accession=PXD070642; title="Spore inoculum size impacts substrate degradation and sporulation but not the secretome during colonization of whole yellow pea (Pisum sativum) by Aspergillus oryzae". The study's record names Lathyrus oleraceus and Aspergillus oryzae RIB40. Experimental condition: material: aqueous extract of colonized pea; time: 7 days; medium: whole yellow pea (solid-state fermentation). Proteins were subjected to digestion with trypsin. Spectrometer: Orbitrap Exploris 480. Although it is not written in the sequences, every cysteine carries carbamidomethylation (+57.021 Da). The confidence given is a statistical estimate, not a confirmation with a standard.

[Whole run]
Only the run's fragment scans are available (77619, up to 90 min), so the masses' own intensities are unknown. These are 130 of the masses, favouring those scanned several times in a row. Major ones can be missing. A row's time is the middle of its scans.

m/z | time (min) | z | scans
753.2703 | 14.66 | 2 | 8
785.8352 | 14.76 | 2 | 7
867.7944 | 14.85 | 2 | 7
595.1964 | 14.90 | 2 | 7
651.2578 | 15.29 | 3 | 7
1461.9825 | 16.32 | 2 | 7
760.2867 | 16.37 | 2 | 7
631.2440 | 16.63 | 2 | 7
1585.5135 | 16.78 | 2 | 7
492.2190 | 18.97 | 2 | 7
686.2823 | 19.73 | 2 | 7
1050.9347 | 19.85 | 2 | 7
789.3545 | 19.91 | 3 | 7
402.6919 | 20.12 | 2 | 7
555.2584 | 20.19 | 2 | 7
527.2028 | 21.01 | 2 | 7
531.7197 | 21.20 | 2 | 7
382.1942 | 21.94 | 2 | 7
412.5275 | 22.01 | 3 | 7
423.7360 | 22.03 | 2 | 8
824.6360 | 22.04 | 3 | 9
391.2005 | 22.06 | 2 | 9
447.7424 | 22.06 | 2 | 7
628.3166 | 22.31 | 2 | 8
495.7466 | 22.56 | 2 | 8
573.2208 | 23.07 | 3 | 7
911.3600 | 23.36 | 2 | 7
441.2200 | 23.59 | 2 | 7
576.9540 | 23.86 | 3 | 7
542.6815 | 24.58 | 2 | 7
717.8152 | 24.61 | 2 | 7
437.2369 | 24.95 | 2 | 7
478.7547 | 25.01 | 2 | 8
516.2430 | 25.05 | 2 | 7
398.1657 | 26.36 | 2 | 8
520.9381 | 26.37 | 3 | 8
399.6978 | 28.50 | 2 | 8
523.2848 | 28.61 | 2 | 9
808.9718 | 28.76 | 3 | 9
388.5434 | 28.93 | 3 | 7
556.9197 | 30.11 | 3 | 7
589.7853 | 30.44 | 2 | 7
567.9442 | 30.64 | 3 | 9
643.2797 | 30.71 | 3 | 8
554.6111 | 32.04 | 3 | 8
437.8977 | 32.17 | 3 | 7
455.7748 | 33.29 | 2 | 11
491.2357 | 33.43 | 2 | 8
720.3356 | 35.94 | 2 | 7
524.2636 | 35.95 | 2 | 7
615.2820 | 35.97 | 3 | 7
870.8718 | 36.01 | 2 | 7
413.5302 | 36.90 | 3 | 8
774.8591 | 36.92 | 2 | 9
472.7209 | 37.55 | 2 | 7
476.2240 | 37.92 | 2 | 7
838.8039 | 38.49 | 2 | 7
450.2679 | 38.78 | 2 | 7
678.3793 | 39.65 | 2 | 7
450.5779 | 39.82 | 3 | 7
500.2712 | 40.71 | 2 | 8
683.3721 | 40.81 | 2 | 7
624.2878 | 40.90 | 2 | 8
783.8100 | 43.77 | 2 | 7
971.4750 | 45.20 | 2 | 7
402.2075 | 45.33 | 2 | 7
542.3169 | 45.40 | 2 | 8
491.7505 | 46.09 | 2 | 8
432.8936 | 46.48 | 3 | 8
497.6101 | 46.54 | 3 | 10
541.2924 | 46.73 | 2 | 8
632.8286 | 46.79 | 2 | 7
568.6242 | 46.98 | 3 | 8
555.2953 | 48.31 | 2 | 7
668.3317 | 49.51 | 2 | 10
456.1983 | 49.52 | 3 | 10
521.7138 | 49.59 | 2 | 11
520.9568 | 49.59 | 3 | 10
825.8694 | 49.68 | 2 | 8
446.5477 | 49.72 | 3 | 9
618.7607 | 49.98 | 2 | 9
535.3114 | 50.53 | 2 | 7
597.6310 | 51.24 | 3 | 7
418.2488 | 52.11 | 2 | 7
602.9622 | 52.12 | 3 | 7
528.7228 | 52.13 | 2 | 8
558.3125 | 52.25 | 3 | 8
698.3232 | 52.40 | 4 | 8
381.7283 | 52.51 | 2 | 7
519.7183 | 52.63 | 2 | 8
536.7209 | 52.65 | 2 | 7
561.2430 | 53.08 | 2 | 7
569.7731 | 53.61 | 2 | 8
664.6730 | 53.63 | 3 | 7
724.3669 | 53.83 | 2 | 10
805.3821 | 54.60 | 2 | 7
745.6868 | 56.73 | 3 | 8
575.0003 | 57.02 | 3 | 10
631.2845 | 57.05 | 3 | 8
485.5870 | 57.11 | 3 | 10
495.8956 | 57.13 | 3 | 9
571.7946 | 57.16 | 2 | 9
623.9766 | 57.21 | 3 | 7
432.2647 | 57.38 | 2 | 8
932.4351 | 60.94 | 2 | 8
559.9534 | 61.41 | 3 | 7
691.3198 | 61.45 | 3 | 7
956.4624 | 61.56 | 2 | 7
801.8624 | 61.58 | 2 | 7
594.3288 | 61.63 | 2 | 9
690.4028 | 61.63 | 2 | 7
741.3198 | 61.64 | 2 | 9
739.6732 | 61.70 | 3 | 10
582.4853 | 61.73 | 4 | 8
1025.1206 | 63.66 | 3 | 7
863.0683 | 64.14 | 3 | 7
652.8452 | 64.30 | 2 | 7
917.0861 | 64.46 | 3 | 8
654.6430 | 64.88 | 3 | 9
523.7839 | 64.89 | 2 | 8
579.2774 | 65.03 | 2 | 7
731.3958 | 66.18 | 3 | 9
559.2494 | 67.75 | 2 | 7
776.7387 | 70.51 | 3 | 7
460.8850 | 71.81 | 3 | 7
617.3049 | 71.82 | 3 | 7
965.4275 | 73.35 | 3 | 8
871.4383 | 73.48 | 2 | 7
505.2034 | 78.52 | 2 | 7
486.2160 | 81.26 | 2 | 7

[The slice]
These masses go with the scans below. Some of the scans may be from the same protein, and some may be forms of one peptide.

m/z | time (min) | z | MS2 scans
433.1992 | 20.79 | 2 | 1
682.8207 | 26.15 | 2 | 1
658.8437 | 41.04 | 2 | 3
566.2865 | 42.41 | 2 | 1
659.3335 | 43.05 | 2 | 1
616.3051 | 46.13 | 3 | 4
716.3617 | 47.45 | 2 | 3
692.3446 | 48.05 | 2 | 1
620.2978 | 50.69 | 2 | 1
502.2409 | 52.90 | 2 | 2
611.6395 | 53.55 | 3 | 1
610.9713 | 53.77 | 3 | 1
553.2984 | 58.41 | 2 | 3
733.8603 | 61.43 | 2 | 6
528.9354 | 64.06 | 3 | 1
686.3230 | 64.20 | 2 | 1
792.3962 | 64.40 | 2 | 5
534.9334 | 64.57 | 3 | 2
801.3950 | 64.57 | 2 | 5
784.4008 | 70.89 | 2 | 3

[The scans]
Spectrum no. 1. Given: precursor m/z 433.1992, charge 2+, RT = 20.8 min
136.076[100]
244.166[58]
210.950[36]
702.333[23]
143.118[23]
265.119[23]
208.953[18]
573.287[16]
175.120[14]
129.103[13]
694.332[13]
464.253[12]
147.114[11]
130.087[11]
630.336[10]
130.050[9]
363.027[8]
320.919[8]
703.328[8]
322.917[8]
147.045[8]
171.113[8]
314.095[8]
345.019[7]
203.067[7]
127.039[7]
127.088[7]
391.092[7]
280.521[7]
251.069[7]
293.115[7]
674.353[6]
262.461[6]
ID: YEDDVPK - 0.95
From: Peptidyl-prolyl cis-trans isomerase (AO090120000215, Q2U6J1)
Peak assignments: 129.103 y1-H2O; 130.087 y1-NH3; 136.076 immonium Y; 147.114 y1; 244.166 y2; 265.119 a2; 293.115 b2; 573.287 y5; 702.333 y6

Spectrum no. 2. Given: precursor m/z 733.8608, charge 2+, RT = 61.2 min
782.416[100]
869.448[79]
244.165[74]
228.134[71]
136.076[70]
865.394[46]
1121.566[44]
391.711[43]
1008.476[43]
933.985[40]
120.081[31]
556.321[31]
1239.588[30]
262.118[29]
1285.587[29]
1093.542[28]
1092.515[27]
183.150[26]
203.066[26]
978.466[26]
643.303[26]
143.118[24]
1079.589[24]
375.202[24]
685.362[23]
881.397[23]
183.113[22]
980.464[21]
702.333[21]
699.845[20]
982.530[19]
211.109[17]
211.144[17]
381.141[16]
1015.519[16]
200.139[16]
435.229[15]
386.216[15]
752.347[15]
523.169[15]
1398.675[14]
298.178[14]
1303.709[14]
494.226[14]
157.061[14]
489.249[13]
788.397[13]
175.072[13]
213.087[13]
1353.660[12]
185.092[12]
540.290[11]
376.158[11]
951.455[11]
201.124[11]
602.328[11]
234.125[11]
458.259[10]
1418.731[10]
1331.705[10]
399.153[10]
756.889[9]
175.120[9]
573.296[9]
ID: INFNLYEDDVPK - 0.99
From: Peptidyl-prolyl cis-trans isomerase (AO090120000215, Q2U6J1)
Peak assignments: 120.081 immonium F; 136.076 immonium Y; 200.139 a2; 211.109 b2-NH3; 228.134 b2; 244.165 y2; 375.202 b3; 376.158 internal NFN; 458.259 y4; 489.249 b4; 523.169 internal YEDD; 602.328 b5; 702.333 y6; 865.394 y7; 978.466 y8; 1092.515 y9; 1239.588 y10
Likely interfering peptide: GIYPYREELPISPEGNPLR (3+), giving 175.120 y1; 556.321 y5; 685.362 y6; 782.416 y7; 869.448 y8; 982.530 y9; 1008.476 b8; 1079.589 y10; 1121.566 b9; 1331.705 b11; 1418.731 b12

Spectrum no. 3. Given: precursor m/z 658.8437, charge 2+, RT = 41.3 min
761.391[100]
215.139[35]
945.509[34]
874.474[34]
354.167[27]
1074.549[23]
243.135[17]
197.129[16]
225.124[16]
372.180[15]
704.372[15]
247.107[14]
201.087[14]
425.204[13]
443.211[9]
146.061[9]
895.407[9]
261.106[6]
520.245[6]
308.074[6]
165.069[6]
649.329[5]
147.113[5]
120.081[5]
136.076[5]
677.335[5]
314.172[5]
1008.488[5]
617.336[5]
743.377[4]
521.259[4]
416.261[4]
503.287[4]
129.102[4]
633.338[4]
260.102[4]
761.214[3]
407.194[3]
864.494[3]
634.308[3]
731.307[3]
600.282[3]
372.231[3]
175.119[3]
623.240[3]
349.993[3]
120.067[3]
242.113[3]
ID: EIEALGSNSGALR - 0.99
From: Peptidyl-prolyl cis-trans isomerase (AO090120000215, Q2U6J1)
Peak assignments: 175.119 y1; 201.087 internal EA; 215.139 a2; 225.124 b2-H2O; 243.135 b2; 314.172 internal IEA; 354.167 b3-H2O; 372.180 b3; 416.261 y4; 425.204 b4-H2O; 443.211 b4; 503.287 y5; 617.336 y6; 704.372 y7; 743.377 y8-H2O; 761.391 y8; 874.474 y9; 945.509 y10; 1074.549 y11

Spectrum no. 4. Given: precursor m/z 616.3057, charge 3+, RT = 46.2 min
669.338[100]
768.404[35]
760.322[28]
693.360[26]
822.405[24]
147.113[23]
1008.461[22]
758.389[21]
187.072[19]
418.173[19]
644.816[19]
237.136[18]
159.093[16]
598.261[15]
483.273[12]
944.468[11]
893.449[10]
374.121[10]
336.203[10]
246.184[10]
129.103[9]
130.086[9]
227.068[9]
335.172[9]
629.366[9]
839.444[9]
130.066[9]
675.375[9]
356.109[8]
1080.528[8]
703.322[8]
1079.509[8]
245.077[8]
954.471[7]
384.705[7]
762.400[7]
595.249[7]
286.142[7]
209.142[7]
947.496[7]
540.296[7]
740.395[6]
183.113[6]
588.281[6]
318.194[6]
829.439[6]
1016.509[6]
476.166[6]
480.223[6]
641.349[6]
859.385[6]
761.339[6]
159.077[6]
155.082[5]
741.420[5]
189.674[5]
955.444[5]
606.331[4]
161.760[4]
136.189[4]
ID: HVVFGEVADAESM[+15.9949]NVVK - 0.99
From: Peptidyl-prolyl cis-trans isomerase (AO090120000215, Q2U6J1)
Peak assignments: 129.103 y1-H2O; 130.086 y1-NH3; 147.113 y1; 159.077 internal GE-CO; 187.072 internal GE; 209.142 a2; 237.136 b2; 246.184 y2; 286.142 internal GEV; 318.194 b3-H2O; 335.172 b6++; 336.203 b3; 384.705 b7++; 483.273 b4; 540.296 b5; 606.331 y5; 629.366 y6-CH4SO; 669.338 b6; 693.360 y6; 768.404 b7; 822.405 y7; 829.439 y8-CH4SO; 839.444 b8; 893.449 y8; 944.468 y9-CH4SO; 954.471 b9; 1008.461 y9; 1079.509 y10

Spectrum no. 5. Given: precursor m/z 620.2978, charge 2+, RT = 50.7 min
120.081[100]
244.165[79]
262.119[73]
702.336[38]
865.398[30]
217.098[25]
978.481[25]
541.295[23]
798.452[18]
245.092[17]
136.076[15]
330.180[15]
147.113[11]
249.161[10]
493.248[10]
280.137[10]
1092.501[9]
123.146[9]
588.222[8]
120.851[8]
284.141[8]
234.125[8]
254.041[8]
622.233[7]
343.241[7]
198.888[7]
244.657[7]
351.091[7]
Against scan 2, the neutral mass is about 227.13 Da lighter. Shared peaks include that scan's y2, y6, y7, y8 and y9. Moved by the same mass: scan 2's b4 to 262.119 (b2 here).
ID: FNLYEDDVPK - 0.99
From: Peptidyl-prolyl cis-trans isomerase (AO090120000215, Q2U6J1)
Peak assignments: 120.081 immonium F; 136.076 immonium Y; 147.113 y1; 234.125 a2; 244.165 y2; 245.092 b2-NH3; 262.119 b2; 702.336 y6; 865.398 y7; 978.481 y8; 1092.501 y9

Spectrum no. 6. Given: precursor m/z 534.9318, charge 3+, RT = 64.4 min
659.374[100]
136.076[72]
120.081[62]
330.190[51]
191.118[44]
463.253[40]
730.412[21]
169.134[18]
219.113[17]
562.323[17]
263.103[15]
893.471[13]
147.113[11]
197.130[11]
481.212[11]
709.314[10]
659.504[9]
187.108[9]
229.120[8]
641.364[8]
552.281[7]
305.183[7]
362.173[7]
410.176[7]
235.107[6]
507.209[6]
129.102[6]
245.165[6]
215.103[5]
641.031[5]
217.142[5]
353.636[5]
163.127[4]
ID: AFFDVEYAPVGTSAK at M+1 - 0.99
From: Peptidyl-prolyl cis-trans isomerase (AO090120000215, Q2U6J1)
Peak assignments: 120.081 immonium F; 129.102 y1-H2O; 136.076 immonium Y; 147.113 y1; 169.134 internal PV-CO; 187.108 internal DV-CO; 191.118 a2; 197.130 internal PV; 215.103 internal DV; 219.113 b2; 229.120 internal VE; 235.107 internal YA; 263.103 internal FD; 305.183 y3; 330.190 y7++; 362.173 internal FDV; 410.176 internal FFD; 463.253 y5; 481.212 b4; 507.209 internal DVEY; 562.323 y6; 641.364 y7-H2O; 659.374 y7; 730.412 y8; 893.471 y9

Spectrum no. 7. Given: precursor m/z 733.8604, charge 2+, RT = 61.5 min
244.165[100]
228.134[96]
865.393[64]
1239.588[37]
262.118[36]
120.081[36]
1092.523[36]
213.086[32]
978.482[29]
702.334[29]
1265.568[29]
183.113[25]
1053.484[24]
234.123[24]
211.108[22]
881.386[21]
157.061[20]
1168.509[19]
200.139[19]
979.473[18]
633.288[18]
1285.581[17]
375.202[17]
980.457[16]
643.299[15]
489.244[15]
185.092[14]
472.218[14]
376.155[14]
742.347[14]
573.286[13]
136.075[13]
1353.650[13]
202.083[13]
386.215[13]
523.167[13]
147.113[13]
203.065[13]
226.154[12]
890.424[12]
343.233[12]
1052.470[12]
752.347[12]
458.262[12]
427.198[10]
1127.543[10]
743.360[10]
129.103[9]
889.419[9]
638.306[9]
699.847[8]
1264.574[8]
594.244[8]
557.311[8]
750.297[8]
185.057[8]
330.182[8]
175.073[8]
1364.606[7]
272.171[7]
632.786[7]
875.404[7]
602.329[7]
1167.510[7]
The same precursor as scan 2 and at about the same time. Recurring here: scan 2's b5, y2, y4, y6, y7, y8, y9 and y10.
ID: INFNLYEDDVPK - 0.99
From: Peptidyl-prolyl cis-trans isomerase (AO090120000215, Q2U6J1)
Peak assignments: 120.081 immonium F; 129.103 y1-H2O; 136.075 immonium Y; 147.113 y1; 200.139 a2; 211.108 b2-NH3; 226.154 y2-H2O; 228.134 b2; 234.123 internal NF-CO; 244.165 y2; 262.118 internal NF; 343.233 y3; 375.202 b3; 458.262 y4; 472.218 b4-NH3; 489.244 b4; 523.167 internal YEDD; 573.286 y5; 602.329 b5; 702.334 y6; 865.393 y7; 978.482 y8; 1092.523 y9; 1239.588 y10

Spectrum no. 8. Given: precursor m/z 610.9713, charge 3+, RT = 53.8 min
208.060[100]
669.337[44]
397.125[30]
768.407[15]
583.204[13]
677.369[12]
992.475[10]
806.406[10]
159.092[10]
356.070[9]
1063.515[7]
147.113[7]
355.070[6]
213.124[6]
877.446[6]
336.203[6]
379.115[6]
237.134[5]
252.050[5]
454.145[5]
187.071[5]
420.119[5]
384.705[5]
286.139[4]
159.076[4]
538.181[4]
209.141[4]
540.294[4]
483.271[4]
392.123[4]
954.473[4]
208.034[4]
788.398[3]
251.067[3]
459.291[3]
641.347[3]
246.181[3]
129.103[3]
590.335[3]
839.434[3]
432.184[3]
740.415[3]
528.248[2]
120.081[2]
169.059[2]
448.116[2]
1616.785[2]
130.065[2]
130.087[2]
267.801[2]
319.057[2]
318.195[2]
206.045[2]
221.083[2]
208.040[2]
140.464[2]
Relative to scan 4, this peptide measures about 16.00 Da lighter. The peaks in common include scan 4's b5, b6, b7, b7++, b8, b9, y1 and y2. Shifted by that mass: that scan's y5 to 590.335, y6 to 677.369, y7 to 806.406, y8 to 877.446, y9 to 992.475.
ID: HVVFGEVADAESMNVVK - 0.99
From: Peptidyl-prolyl cis-trans isomerase (AO090120000215, Q2U6J1)
Peak assignments: 120.081 immonium F; 129.103 y1-H2O; 130.087 y1-NH3; 147.113 y1; 209.141 a2; 237.134 b2; 246.181 y2; 286.139 internal GEV; 318.195 b3-H2O; 336.203 b3; 384.705 b7++; 459.291 y4; 483.271 b4; 540.294 b5; 590.335 y5; 669.337 b6; 677.369 y6; 740.415 a7; 768.407 b7; 788.398 y7-H2O; 806.406 y7; 839.434 b8; 877.446 y8; 954.473 b9; 992.475 y9; 1063.515 y10

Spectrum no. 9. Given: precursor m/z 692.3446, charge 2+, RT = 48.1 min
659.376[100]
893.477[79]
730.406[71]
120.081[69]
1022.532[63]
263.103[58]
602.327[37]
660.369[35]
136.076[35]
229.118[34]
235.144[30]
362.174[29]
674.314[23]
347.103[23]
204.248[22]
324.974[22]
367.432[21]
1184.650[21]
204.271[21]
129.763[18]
ID: FDVEYAPVGTSAK - 0.90
From: Peptidyl-prolyl cis-trans isomerase (AO090120000215, Q2U6J1)
Peak assignments: 120.081 immonium F; 136.076 immonium Y; 229.118 internal VE; 263.103 b2; 362.174 b3; 659.376 y7; 730.406 y8; 893.477 y9; 1022.532 y10

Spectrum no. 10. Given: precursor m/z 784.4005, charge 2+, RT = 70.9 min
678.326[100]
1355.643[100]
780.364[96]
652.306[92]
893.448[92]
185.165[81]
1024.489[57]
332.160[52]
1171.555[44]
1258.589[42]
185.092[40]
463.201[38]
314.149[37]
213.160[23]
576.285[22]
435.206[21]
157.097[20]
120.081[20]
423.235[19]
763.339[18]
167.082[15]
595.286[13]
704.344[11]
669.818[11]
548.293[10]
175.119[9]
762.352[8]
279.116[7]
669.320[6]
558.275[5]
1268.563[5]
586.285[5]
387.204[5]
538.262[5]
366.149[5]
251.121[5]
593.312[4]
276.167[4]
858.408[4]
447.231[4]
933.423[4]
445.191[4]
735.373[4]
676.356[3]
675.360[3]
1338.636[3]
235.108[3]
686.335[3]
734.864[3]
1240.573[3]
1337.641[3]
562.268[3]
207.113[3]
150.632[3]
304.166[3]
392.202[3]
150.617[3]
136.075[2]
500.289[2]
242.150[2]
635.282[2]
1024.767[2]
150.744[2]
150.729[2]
ID: VIPSFMLQGGDFTR - 0.99
From: Peptidyl-prolyl cis-trans isomerase (AO090120000215, Q2U6J1)
Peak assignments: 120.081 immonium F; 157.097 internal PS-CO; 167.082 internal PS-H2O; 175.119 y1; 185.092 internal PS; 185.165 a2; 207.113 internal SF-CO; 213.160 b2; 235.108 internal SF; 242.150 internal LQ; 251.121 internal FM-CO; 276.167 y2; 279.116 internal FM; 314.149 internal PSF-H2O; 332.160 internal PSF; 366.149 internal SFM; 392.202 internal FML; 423.235 y3; 447.231 y8++; 463.201 internal PSFM; 538.262 y4; 576.285 internal PSFML; 586.285 y10++; 595.286 y5; 635.282 y6-NH3; 652.306 y6; 669.320 y12-H2O++; 669.818 y12-NH3++; 675.360 b6; 678.326 y12++; 704.344 internal PSFMLQ; 734.864 y13++; 762.352 y7-H2O; 763.339 y7-NH3; 780.364 y7; 893.448 y8; 1024.489 y9; 1171.555 y10; 1240.573 y11-H2O; 1258.589 y11; 1337.641 y12-H2O; 1338.636 y12-H2O isotope; 1355.643 y12

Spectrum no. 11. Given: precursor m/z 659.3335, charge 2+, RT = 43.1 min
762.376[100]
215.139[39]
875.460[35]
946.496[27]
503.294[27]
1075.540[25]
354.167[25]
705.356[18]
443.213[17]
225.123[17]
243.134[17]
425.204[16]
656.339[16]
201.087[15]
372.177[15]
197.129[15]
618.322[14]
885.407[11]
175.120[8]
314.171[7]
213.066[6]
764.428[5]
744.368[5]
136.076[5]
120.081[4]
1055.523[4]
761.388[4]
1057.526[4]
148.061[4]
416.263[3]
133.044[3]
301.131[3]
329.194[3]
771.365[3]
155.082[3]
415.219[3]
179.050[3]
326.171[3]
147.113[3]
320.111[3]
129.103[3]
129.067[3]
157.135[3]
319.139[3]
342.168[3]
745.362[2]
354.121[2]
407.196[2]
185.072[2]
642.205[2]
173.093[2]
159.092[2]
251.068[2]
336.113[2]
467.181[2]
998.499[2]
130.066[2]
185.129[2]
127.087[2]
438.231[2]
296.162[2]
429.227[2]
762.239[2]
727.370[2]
Against scan 3, this peptide measures about 0.98 Da heavier. Recurring here: scan 3's b2, b3, b4, y1, y4 and y5. Moved by the same mass: scan 3's y6 to 618.322, y7 to 705.356, y8 to 762.376, y9 to 875.460, y10 to 946.496.
ID: EIEALGSN[+0.9840]SGALR - 0.99
From: Peptidyl-prolyl cis-trans isomerase (AO090120000215, Q2U6J1)
Peak assignments: 129.067 internal GA; 157.135 internal AL-CO; 173.093 internal EA-CO; 175.120 y1; 185.129 internal AL; 201.087 internal EA; 215.139 a2; 225.123 b2-H2O; 243.134 b2; 296.162 internal IEA-H2O; 314.171 internal IEA; 354.167 b3-H2O; 372.177 b3; 415.219 a4; 416.263 y4; 425.204 b4-H2O; 429.227 y9-H2O++; 438.231 y9++; 443.213 b4; 503.294 y5; 618.322 y6; 705.356 y7; 744.368 y8-H2O; 762.376 y8; 875.460 y9; 946.496 y10; 1057.526 y11-H2O; 1075.540 y11

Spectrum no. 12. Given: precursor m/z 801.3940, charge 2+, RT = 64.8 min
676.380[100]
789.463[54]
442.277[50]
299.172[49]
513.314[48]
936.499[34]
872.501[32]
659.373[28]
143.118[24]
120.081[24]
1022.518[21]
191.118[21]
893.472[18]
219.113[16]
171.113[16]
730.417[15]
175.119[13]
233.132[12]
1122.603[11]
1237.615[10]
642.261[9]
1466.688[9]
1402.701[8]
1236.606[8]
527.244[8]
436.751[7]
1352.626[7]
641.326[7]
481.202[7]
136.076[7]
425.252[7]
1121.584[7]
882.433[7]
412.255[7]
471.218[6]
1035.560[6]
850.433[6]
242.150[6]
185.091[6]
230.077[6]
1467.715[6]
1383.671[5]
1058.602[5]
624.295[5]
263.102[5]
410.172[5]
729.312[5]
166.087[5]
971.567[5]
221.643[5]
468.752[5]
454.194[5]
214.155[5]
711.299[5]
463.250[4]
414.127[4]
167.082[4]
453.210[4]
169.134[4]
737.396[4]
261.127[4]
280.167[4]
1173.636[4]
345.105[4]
Against scan 9, the neutral mass is about 218.10 Da heavier. Recurring here: scan 9's y7, y8, y9 and y10. Moved by the same mass: that scan's b2 to 481.202 (b4 here).
ID: AFFDVEYAPVGTSAK - 0.99
From: Peptidyl-prolyl cis-trans isomerase (AO090120000215, Q2U6J1)
Peak assignments: 120.081 immonium F; 136.076 immonium Y; 191.118 a2; 219.113 b2; 410.172 internal FFD; 453.210 a4; 463.250 y5; 481.202 b4; 659.373 y7; 730.417 y8; 893.472 y9; 1022.518 y10; 1121.584 y11; 1236.606 y12; 1237.615 y12 isotope; 1383.671 y13
Likely interfering peptide: GIQINDPSINDDSVM[+15.9949]IYAPAVR (3+), giving 171.113 b2; 175.119 y1; 299.172 b3; 412.255 b4; 442.277 y4; 513.314 y5; 641.326 b6; 676.380 y6; 789.463 y7; 936.499 y8; 1035.560 y9; 1122.603 y10; 1466.688 y13

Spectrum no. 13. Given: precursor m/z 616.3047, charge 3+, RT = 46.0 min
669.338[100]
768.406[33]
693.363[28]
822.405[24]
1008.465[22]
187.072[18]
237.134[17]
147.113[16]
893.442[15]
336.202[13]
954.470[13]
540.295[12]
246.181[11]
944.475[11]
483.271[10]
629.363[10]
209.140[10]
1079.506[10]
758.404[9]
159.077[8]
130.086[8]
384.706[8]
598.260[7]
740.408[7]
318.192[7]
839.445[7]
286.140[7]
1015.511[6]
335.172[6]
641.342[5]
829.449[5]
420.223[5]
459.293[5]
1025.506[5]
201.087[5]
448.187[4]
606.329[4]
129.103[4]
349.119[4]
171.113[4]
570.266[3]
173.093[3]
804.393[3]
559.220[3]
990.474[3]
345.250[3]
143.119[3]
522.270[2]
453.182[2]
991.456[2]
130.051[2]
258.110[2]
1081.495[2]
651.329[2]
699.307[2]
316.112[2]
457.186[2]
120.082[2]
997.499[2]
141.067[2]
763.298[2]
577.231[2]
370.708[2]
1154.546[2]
The same precursor as scan 4 and at about the same time. Shared peaks include scan 4's y1, y2, y5, y6, y7, y8, y9 and y10.
ID: HVVFGEVADAESM[+15.9949]NVVK - 0.99
From: Peptidyl-prolyl cis-trans isomerase (AO090120000215, Q2U6J1)
Peak assignments: 120.082 immonium F; 129.103 y1-H2O; 130.086 y1-NH3; 143.119 internal VA-CO; 147.113 y1; 159.077 internal GE-CO; 171.113 internal VA; 173.093 internal AE-CO; 187.072 internal GE; 201.087 internal AE; 209.140 a2; 237.134 b2; 246.181 y2; 258.110 internal ADA; 286.140 internal GEV; 316.112 internal DAE; 318.192 b3-H2O; 335.172 b6++; 336.202 b3; 345.250 y3; 349.119 internal SM[+15.9949]N; 384.706 b7++; 420.223 b8++; 448.187 internal SM[+15.9949]NV; 459.293 y4; 483.271 b4; 540.295 b5; 606.329 y5; 629.363 y6-CH4SO; 641.342 a6; 651.329 b6-H2O; 669.338 b6; 693.363 y6; 740.408 a7; 758.404 y7-CH4SO; 768.406 b7; 804.393 y7-H2O; 822.405 y7; 829.449 y8-CH4SO; 839.445 b8; 893.442 y8; 944.475 y9-CH4SO; 954.470 b9; 1008.465 y9; 1015.511 y10-CH4SO; 1025.506 b10; 1079.506 y10; 1154.546 b11

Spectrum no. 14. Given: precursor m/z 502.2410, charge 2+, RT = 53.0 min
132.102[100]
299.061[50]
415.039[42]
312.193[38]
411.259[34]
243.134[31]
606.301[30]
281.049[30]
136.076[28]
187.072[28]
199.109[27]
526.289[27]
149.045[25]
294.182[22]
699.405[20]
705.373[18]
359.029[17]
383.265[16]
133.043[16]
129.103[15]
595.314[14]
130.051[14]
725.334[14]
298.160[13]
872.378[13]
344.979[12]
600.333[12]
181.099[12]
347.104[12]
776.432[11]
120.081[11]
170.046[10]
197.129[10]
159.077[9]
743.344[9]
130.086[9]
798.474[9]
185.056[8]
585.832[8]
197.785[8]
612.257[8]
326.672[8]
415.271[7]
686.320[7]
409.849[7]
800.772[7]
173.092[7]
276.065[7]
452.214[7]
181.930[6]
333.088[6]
ID: PTIVDCGEL - 0.99
From: Peptidyl-prolyl cis-trans isomerase (AO090120000215, Q2U6J1)
Peak assignments: 132.102 y1; 133.043 immonium C(cam); 181.099 b2-H2O; 199.109 b2; 243.134 y2-H2O; 294.182 b3-H2O; 312.193 b3; 333.088 internal DCG; 347.104 internal CGE; 383.265 a4; 411.259 b4; 526.289 b5; 686.320 b6; 725.334 b7-H2O; 743.344 b7; 872.378 b8

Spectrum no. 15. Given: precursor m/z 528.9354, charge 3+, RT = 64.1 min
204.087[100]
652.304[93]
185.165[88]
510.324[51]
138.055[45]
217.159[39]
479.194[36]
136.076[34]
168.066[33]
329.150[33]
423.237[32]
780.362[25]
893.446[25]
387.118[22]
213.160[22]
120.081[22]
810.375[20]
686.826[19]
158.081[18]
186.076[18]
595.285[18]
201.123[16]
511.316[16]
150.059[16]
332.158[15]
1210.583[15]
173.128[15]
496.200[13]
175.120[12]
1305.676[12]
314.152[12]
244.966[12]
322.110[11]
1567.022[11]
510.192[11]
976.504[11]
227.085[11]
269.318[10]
ID: VIPSFM[+15.9949]LQGGDFTR at M+1 - 0.98
From: Peptidyl-prolyl cis-trans isomerase (AO090120000215, Q2U6J1)
Peak assignments: 120.081 immonium F; 175.120 y1; 185.165 a2; 213.160 b2; 423.237 y3; 479.194 internal PSFM[+15.9949]; 595.285 y5; 652.304 y6; 780.362 y7; 893.446 y8; 1210.583 y11-CH4SO

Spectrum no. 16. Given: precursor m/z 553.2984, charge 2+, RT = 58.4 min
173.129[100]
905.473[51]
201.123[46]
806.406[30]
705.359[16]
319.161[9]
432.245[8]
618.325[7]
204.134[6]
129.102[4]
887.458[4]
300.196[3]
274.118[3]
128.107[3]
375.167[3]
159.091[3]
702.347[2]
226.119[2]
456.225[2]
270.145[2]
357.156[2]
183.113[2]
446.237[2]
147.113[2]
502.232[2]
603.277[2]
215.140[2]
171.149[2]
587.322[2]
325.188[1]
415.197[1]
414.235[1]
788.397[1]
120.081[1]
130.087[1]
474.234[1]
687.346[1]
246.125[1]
ID: TVVTSWLDGK - 0.99
From: Peptidyl-prolyl cis-trans isomerase (AO090120000215, Q2U6J1)
Peak assignments: 129.102 y1-H2O; 130.087 y1-NH3; 147.113 y1; 159.091 immonium W; 173.129 a2; 183.113 b2-H2O; 201.123 b2; 204.134 y2; 246.125 internal SW-CO; 274.118 internal SW; 300.196 b3; 319.161 y3; 357.156 internal TSW-H2O; 375.167 internal TSW; 414.235 y4-H2O; 415.197 internal WLD; 432.245 y4; 474.234 internal VTSW; 502.232 internal SWLD; 618.325 y5; 687.346 y6-H2O; 705.359 y6; 788.397 y7-H2O; 806.406 y7; 887.458 y8-H2O; 905.473 y8

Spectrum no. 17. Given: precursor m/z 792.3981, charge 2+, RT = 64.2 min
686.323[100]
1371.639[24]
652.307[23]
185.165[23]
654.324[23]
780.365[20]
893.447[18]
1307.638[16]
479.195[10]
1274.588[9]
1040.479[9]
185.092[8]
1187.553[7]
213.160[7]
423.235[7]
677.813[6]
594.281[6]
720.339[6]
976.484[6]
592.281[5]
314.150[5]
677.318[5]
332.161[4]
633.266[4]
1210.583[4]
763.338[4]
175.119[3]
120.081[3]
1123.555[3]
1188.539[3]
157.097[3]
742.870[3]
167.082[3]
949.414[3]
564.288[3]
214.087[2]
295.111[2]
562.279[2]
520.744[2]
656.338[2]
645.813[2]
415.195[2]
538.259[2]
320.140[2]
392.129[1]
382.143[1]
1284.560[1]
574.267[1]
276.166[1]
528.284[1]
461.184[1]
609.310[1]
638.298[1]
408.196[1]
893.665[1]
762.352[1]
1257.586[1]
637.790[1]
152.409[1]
Against scan 10, the neutral mass is about 16.00 Da heavier. The peaks in common include that scan's b2, y1, y2, y3, y4, y6, y7 and y8. Moved by the same mass, divided by the ion's charge: that scan's y9 to 1040.479, y10 to 1187.553, y10++ to 594.281, y11 to 1274.588, y12 to 1371.639.
ID: VIPSFM[+15.9949]LQGGDFTR - 0.99
From: Peptidyl-prolyl cis-trans isomerase (AO090120000215, Q2U6J1)
Peak assignments: 120.081 immonium F; 157.097 internal PS-CO; 167.082 internal PS-H2O; 175.119 y1; 185.092 internal PS; 185.165 a2; 213.160 b2; 276.166 y2; 295.111 internal FM[+15.9949]; 314.150 internal PSF-H2O; 332.161 internal PSF; 382.143 internal SFM[+15.9949]; 408.196 internal FM[+15.9949]L; 423.235 y3; 479.195 internal PSFM[+15.9949]; 520.744 y9++; 538.259 y4; 562.279 y10-CH4SO++; 592.281 internal PSFM[+15.9949]L; 594.281 y10++; 637.790 y11++; 652.307 y6; 654.324 y12-CH4SO++; 677.318 y12-H2O++; 677.813 y12-NH3++; 686.323 y12++; 720.339 internal PSFM[+15.9949]LQ; 742.870 y13++; 762.352 y7-H2O; 763.338 y7-NH3; 780.365 y7; 893.447 y8; 976.484 y9-CH4SO; 1040.479 y9; 1123.555 y10-CH4SO; 1187.553 y10; 1210.583 y11-CH4SO; 1274.588 y11; 1307.638 y12-CH4SO; 1371.639 y12

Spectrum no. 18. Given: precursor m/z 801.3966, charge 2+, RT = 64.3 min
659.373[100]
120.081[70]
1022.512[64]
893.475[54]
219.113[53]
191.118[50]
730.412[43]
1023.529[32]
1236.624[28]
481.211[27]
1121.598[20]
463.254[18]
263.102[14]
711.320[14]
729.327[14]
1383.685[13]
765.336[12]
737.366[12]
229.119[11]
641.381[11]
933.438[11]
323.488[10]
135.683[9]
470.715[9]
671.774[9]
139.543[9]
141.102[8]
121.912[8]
The same precursor as scan 12 and at about the same time. Recurring here: that scan's y5, y7, y8, y9, y10, y11, y12 and y13.
ID: AFFDVEYAPVGTSAK - 0.99
From: Peptidyl-prolyl cis-trans isomerase (AO090120000215, Q2U6J1)
Peak assignments: 120.081 immonium F; 191.118 a2; 219.113 b2; 229.119 internal VE; 263.102 internal FD; 463.254 y5; 481.211 b4; 659.373 y7; 730.412 y8; 893.475 y9; 1022.512 y10; 1121.598 y11; 1236.624 y12; 1383.685 y13

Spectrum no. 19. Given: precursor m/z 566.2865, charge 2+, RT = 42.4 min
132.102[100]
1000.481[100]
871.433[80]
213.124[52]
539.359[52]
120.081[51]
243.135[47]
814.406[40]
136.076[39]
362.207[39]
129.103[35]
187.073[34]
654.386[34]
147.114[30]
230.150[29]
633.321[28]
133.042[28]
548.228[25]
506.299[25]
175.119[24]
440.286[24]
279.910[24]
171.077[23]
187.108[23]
Compared with scan 14, the neutral mass is about 128.09 Da heavier. Shared peaks include that scan's y1. Moved by the same mass: that scan's b3 to 440.286 (b4 here), b4 to 539.359 (b5 here), b5 to 654.386 (b6 here), b6 to 814.406 (b7 here), b7 to 871.433 (b8 here).
ID: KPTIVDCGEL - 0.99
From: Peptidyl-prolyl cis-trans isomerase (AO090120000215, Q2U6J1)
Peak assignments: 132.102 y1; 133.042 immonium C(cam); 187.073 internal GE; 243.135 y2-H2O; 440.286 b4; 539.359 b5; 654.386 b6; 814.406 b7; 871.433 b8; 1000.481 b9

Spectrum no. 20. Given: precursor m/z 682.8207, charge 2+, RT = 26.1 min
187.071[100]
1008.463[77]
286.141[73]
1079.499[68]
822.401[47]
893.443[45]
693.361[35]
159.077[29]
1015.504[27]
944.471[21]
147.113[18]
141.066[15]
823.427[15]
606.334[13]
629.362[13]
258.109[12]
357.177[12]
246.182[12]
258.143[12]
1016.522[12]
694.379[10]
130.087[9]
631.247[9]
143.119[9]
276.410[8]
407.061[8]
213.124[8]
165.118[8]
Against scan 13, this peptide measures about 482.27 Da lighter. The peaks in common include that scan's y1, y2, y5, y6, y7, y8, y9 and y10. Shifted by that mass: that scan's b6 to 187.071 (b2 here), b7 to 286.141 (b3 here), b8 to 357.177 (b4 here).
ID: GEVADAESM[+15.9949]NVVK - 0.99
From: Peptidyl-prolyl cis-trans isomerase (AO090120000215, Q2U6J1)
Peak assignments: 130.087 y1-NH3; 147.113 y1; 159.077 a2; 187.071 b2; 246.182 y2; 258.109 internal ADA; 258.143 a3; 286.141 b3; 357.177 b4; 606.334 y5; 629.362 y6-CH4SO; 693.361 y6; 822.401 y7; 893.443 y8; 944.471 y9-CH4SO; 1008.463 y9; 1015.504 y10-CH4SO; 1079.499 y10

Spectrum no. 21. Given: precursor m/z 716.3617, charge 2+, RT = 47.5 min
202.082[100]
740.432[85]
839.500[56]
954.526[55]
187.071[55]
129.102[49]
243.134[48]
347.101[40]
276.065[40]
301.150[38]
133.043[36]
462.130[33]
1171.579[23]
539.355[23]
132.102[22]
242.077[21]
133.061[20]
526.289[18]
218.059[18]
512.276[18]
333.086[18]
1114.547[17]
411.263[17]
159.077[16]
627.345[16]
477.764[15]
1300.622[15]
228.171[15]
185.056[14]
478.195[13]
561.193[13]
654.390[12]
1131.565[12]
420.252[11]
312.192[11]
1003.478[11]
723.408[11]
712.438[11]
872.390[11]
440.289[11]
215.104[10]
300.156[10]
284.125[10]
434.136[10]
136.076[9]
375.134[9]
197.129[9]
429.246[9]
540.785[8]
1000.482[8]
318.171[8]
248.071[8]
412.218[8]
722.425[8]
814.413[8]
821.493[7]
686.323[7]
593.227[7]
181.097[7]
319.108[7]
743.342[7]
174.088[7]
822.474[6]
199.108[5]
Against scan 19, the neutral mass is about 300.15 Da heavier. The peaks in common include scan 19's y1. Shifted by that mass: scan 19's b4 to 740.432 (b7 here), b5 to 839.500 (b8 here), b6 to 954.526 (b9 here), b7 to 1114.547 (b10 here), b8 to 1171.579 (b11 here).
ID: SNVKPTIVDCGEL - 0.99
From: Peptidyl-prolyl cis-trans isomerase (AO090120000215, Q2U6J1)
Peak assignments: 132.102 y1; 133.043 immonium C(cam); 159.077 internal GE-CO; 174.088 a2; 181.097 internal PT-H2O; 185.056 b2-NH3; 187.071 internal GE; 199.108 internal PT; 202.082 b2; 215.104 internal VD; 218.059 internal CG; 228.171 internal VK; 243.134 y2-H2O; 248.071 internal DC-CO; 276.065 internal DC; 284.125 b3-NH3; 300.156 y3-H2O; 301.150 b3; 312.192 internal PTI; 318.171 y3; 333.086 internal DCG; 347.101 internal CGE; 375.134 internal VDC; 411.263 internal PTIV; 412.218 b4-NH3; 420.252 b8++; 429.246 b4; 440.289 internal KPTI; 462.130 internal DCGE; 477.764 b9++; 478.195 y4; 526.289 internal PTIVD; 593.227 y5; 627.345 b6; 712.438 a7; 722.425 b7-H2O; 723.408 b7-NH3; 740.432 b7; 821.493 b8-H2O; 822.474 b8-NH3; 839.500 b8; 954.526 b9; 1003.478 y9; 1114.547 b10; 1131.565 y10; 1171.579 b11; 1300.622 b12

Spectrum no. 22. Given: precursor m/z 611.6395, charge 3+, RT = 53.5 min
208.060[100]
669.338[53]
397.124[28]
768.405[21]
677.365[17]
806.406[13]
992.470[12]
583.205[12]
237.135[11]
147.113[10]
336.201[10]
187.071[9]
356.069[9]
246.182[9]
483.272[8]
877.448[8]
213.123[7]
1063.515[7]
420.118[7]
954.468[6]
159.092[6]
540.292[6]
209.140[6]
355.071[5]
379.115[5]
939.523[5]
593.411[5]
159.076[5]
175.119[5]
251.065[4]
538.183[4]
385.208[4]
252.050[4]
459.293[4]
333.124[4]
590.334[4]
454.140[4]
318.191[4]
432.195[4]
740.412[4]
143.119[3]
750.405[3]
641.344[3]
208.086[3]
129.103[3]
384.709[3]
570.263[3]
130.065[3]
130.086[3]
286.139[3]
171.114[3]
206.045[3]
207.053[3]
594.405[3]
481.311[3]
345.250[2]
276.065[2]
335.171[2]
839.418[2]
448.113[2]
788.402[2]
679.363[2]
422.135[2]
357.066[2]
ID: HVVFGEVADAESMNVVK at M+2 - 0.99
From: Peptidyl-prolyl cis-trans isomerase (AO090120000215, Q2U6J1)
Peak assignments: 129.103 y1-H2O; 130.086 y1-NH3; 143.119 internal VA-CO; 147.113 y1; 159.076 internal GE-CO; 171.114 internal VA; 187.071 internal GE; 209.140 a2; 237.135 b2; 246.182 y2; 286.139 internal GEV; 318.191 b3-H2O; 333.124 internal SMN; 335.171 b6++; 336.201 b3; 345.250 y3; 384.709 b7++; 385.208 b7++ isotope; 432.195 internal SMNV; 459.293 y4; 483.272 b4; 540.292 b5; 590.334 y5; 641.344 a6; 669.338 b6; 677.365 y6; 740.412 a7; 750.405 b7-H2O; 768.405 b7; 788.402 y7-H2O; 806.406 y7; 877.448 y8; 954.468 b9; 992.470 y9; 1063.515 y10

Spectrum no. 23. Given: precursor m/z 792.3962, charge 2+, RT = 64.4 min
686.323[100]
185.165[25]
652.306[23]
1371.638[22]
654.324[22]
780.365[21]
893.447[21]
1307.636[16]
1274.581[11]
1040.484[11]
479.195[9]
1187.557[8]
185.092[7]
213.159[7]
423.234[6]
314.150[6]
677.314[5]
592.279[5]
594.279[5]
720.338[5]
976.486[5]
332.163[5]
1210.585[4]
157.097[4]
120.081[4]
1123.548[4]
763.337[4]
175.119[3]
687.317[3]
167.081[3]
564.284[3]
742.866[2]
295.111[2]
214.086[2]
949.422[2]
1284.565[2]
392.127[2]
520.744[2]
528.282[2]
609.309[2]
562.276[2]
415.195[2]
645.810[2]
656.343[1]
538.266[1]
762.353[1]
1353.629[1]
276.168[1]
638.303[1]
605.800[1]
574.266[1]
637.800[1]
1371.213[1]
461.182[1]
Same precursor as scan 17 and at about the same time. Recurring here: that scan's y9++, y10, y10++, y11, y11++, y12, y12++ and y13++.
ID: VIPSFM[+15.9949]LQGGDFTR - 0.99
From: Peptidyl-prolyl cis-trans isomerase (AO090120000215, Q2U6J1)
Peak assignments: 120.081 immonium F; 157.097 internal PS-CO; 167.081 internal PS-H2O; 175.119 y1; 185.092 internal PS; 185.165 a2; 213.159 b2; 276.168 y2; 295.111 internal FM[+15.9949]; 314.150 internal PSF-H2O; 332.163 internal PSF; 423.234 y3; 479.195 internal PSFM[+15.9949]; 520.744 y9++; 538.266 y4; 592.279 internal PSFM[+15.9949]L; 594.279 y10++; 605.800 y11-CH4SO++; 637.800 y11++; 638.303 y11++ isotope; 652.306 y6; 654.324 y12-CH4SO++; 677.314 y12-H2O++; 686.323 y12++; 720.338 internal PSFM[+15.9949]LQ; 742.866 y13++; 762.353 y7-H2O; 763.337 y7-NH3; 780.365 y7; 893.447 y8; 976.486 y9-CH4SO; 1040.484 y9; 1123.548 y10-CH4SO; 1187.557 y10; 1210.585 y11-CH4SO; 1274.581 y11; 1307.636 y12-CH4SO; 1353.629 y12-H2O; 1371.638 y12

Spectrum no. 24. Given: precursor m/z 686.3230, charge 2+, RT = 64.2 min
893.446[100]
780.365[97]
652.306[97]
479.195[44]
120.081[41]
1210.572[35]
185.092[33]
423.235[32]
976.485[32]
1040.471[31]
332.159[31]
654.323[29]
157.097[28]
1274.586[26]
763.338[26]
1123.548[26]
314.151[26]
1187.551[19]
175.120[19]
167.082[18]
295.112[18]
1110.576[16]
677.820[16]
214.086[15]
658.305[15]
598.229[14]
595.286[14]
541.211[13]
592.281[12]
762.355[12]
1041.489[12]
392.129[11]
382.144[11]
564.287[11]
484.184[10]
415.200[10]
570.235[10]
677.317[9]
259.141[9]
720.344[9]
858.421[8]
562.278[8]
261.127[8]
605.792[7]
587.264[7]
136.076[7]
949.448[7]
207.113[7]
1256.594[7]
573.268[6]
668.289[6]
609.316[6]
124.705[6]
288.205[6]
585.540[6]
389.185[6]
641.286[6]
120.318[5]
Relative to scan 23, the neutral mass is about 212.15 Da lighter. The peaks in common include that scan's y1, y3, y6, y7, y8, y9, y10 and y11.
ID: PSFM[+15.9949]LQGGDFTR - 0.99
From: Peptidyl-prolyl cis-trans isomerase (AO090120000215, Q2U6J1)
Peak assignments: 120.081 immonium F; 157.097 a2; 167.082 b2-H2O; 175.120 y1; 185.092 b2; 259.141 y2-NH3; 261.127 internal M[+15.9949]L; 295.112 internal FM[+15.9949]; 314.151 b3-H2O; 332.159 b3; 382.144 internal SFM[+15.9949]; 389.185 internal M[+15.9949]LQ; 415.200 b4-CH4SO; 423.235 y3; 479.195 b4; 564.287 a5; 592.281 b5; 595.286 y5; 652.306 y6; 654.323 p-CH4SO++; 677.317 p-H2O++; 720.344 b6; 762.355 y7-H2O; 763.338 y7-NH3; 780.365 y7; 893.446 y8; 976.485 y9-CH4SO; 1040.471 y9; 1123.548 y10-CH4SO; 1187.551 y10; 1274.586 y11

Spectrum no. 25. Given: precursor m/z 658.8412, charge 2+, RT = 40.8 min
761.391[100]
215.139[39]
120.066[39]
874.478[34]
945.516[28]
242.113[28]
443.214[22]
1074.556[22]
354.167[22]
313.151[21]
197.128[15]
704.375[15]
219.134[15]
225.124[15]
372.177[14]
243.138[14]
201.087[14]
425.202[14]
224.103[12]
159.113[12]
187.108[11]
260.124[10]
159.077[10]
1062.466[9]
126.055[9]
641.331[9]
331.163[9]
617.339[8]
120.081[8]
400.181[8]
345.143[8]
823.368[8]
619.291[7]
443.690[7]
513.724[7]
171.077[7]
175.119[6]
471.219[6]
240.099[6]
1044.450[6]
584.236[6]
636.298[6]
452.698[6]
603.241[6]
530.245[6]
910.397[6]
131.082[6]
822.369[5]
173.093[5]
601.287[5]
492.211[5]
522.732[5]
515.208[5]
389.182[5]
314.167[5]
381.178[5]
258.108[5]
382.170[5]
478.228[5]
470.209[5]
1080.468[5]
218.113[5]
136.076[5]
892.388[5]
Same precursor as scan 3 and at about the same time. Shared peaks include scan 3's b4, y1, y6, y7, y8, y9, y10 and y11.
ID: EIEALGSNSGALR - 0.99
From: Peptidyl-prolyl cis-trans isomerase (AO090120000215, Q2U6J1)
Peak assignments: 173.093 internal EA-CO; 175.119 y1; 201.087 internal EA; 215.139 a2; 225.124 b2-H2O; 243.138 b2; 354.167 b3-H2O; 372.177 b3; 425.202 b4-H2O; 443.214 b4; 617.339 y6; 704.375 y7; 761.391 y8; 874.478 y9; 945.516 y10; 1074.556 y11

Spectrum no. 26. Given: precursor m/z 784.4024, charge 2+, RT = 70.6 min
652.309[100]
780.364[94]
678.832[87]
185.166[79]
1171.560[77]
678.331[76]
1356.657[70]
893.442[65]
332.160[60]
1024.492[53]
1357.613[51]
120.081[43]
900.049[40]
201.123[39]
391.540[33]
The same precursor as scan 10 and at about the same time. Shared peaks include scan 10's y6, y7, y8, y9, y10 and y12++.
ID: VIPSFMLQGGDFTR - 0.90
From: Peptidyl-prolyl cis-trans isomerase (AO090120000215, Q2U6J1)
Peak assignments: 120.081 immonium F; 185.166 a2; 332.160 internal PSF; 652.309 y6; 678.331 y12++; 678.832 y12++ isotope; 780.364 y7; 893.442 y8; 1024.492 y9; 1171.560 y10

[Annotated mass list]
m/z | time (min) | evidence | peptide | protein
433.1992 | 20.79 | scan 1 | YEDDVPK | Peptidyl-prolyl cis-trans isomerase (Q2U6J1)
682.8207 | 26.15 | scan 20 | GEVADAESM[+15.9949]NVVK | Peptidyl-prolyl cis-trans isomerase (Q2U6J1)
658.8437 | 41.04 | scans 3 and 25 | EIEALGSNSGALR | Peptidyl-prolyl cis-trans isomerase (Q2U6J1)
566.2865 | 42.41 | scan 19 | KPTIVDCGEL | Peptidyl-prolyl cis-trans isomerase (Q2U6J1)
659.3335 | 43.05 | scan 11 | EIEALGSN[+0.9840]SGALR | Peptidyl-prolyl cis-trans isomerase (Q2U6J1)
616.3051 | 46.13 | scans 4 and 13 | HVVFGEVADAESM[+15.9949]NVVK | Peptidyl-prolyl cis-trans isomerase (Q2U6J1)
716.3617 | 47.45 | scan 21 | SNVKPTIVDCGEL | Peptidyl-prolyl cis-trans isomerase (Q2U6J1)
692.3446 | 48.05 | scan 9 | FDVEYAPVGTSAK | Peptidyl-prolyl cis-trans isomerase (Q2U6J1)
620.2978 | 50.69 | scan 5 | FNLYEDDVPK | Peptidyl-prolyl cis-trans isomerase (Q2U6J1)
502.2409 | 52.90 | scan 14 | PTIVDCGEL | Peptidyl-prolyl cis-trans isomerase (Q2U6J1)
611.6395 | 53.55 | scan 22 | HVVFGEVADAESMNVVK at M+2 | Peptidyl-prolyl cis-trans isomerase (Q2U6J1)
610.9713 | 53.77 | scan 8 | HVVFGEVADAESMNVVK | Peptidyl-prolyl cis-trans isomerase (Q2U6J1)
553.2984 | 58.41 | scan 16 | TVVTSWLDGK | Peptidyl-prolyl cis-trans isomerase (Q2U6J1)
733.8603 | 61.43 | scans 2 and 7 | INFNLYEDDVPK | Peptidyl-prolyl cis-trans isomerase (Q2U6J1)
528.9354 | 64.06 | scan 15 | VIPSFM[+15.9949]LQGGDFTR at M+1 | Peptidyl-prolyl cis-trans isomerase (Q2U6J1)
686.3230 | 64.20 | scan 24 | PSFM[+15.9949]LQGGDFTR | Peptidyl-prolyl cis-trans isomerase (Q2U6J1)
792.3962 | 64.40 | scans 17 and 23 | VIPSFM[+15.9949]LQGGDFTR | Peptidyl-prolyl cis-trans isomerase (Q2U6J1)
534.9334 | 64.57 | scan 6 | AFFDVEYAPVGTSAK at M+1 | Peptidyl-prolyl cis-trans isomerase (Q2U6J1)
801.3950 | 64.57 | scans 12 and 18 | AFFDVEYAPVGTSAK | Peptidyl-prolyl cis-trans isomerase (Q2U6J1)
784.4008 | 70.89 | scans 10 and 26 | VIPSFMLQGGDFTR | Peptidyl-prolyl cis-trans isomerase (Q2U6J1)

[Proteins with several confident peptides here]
- Scans 1, 2, 3, 4, 5, 6, 7, 8, 9, 10, 11, 12, 13, 14, 15, 16, 17, 18, 19, 20, 21, 22, 23, 24, 25 and 26: 14 peptides of Peptidyl-prolyl cis-trans isomerase (AO090120000215, Q2U6J1). These scans cover residues 6-20, 25-36, 61-74 and 121-173 of its 173 residues.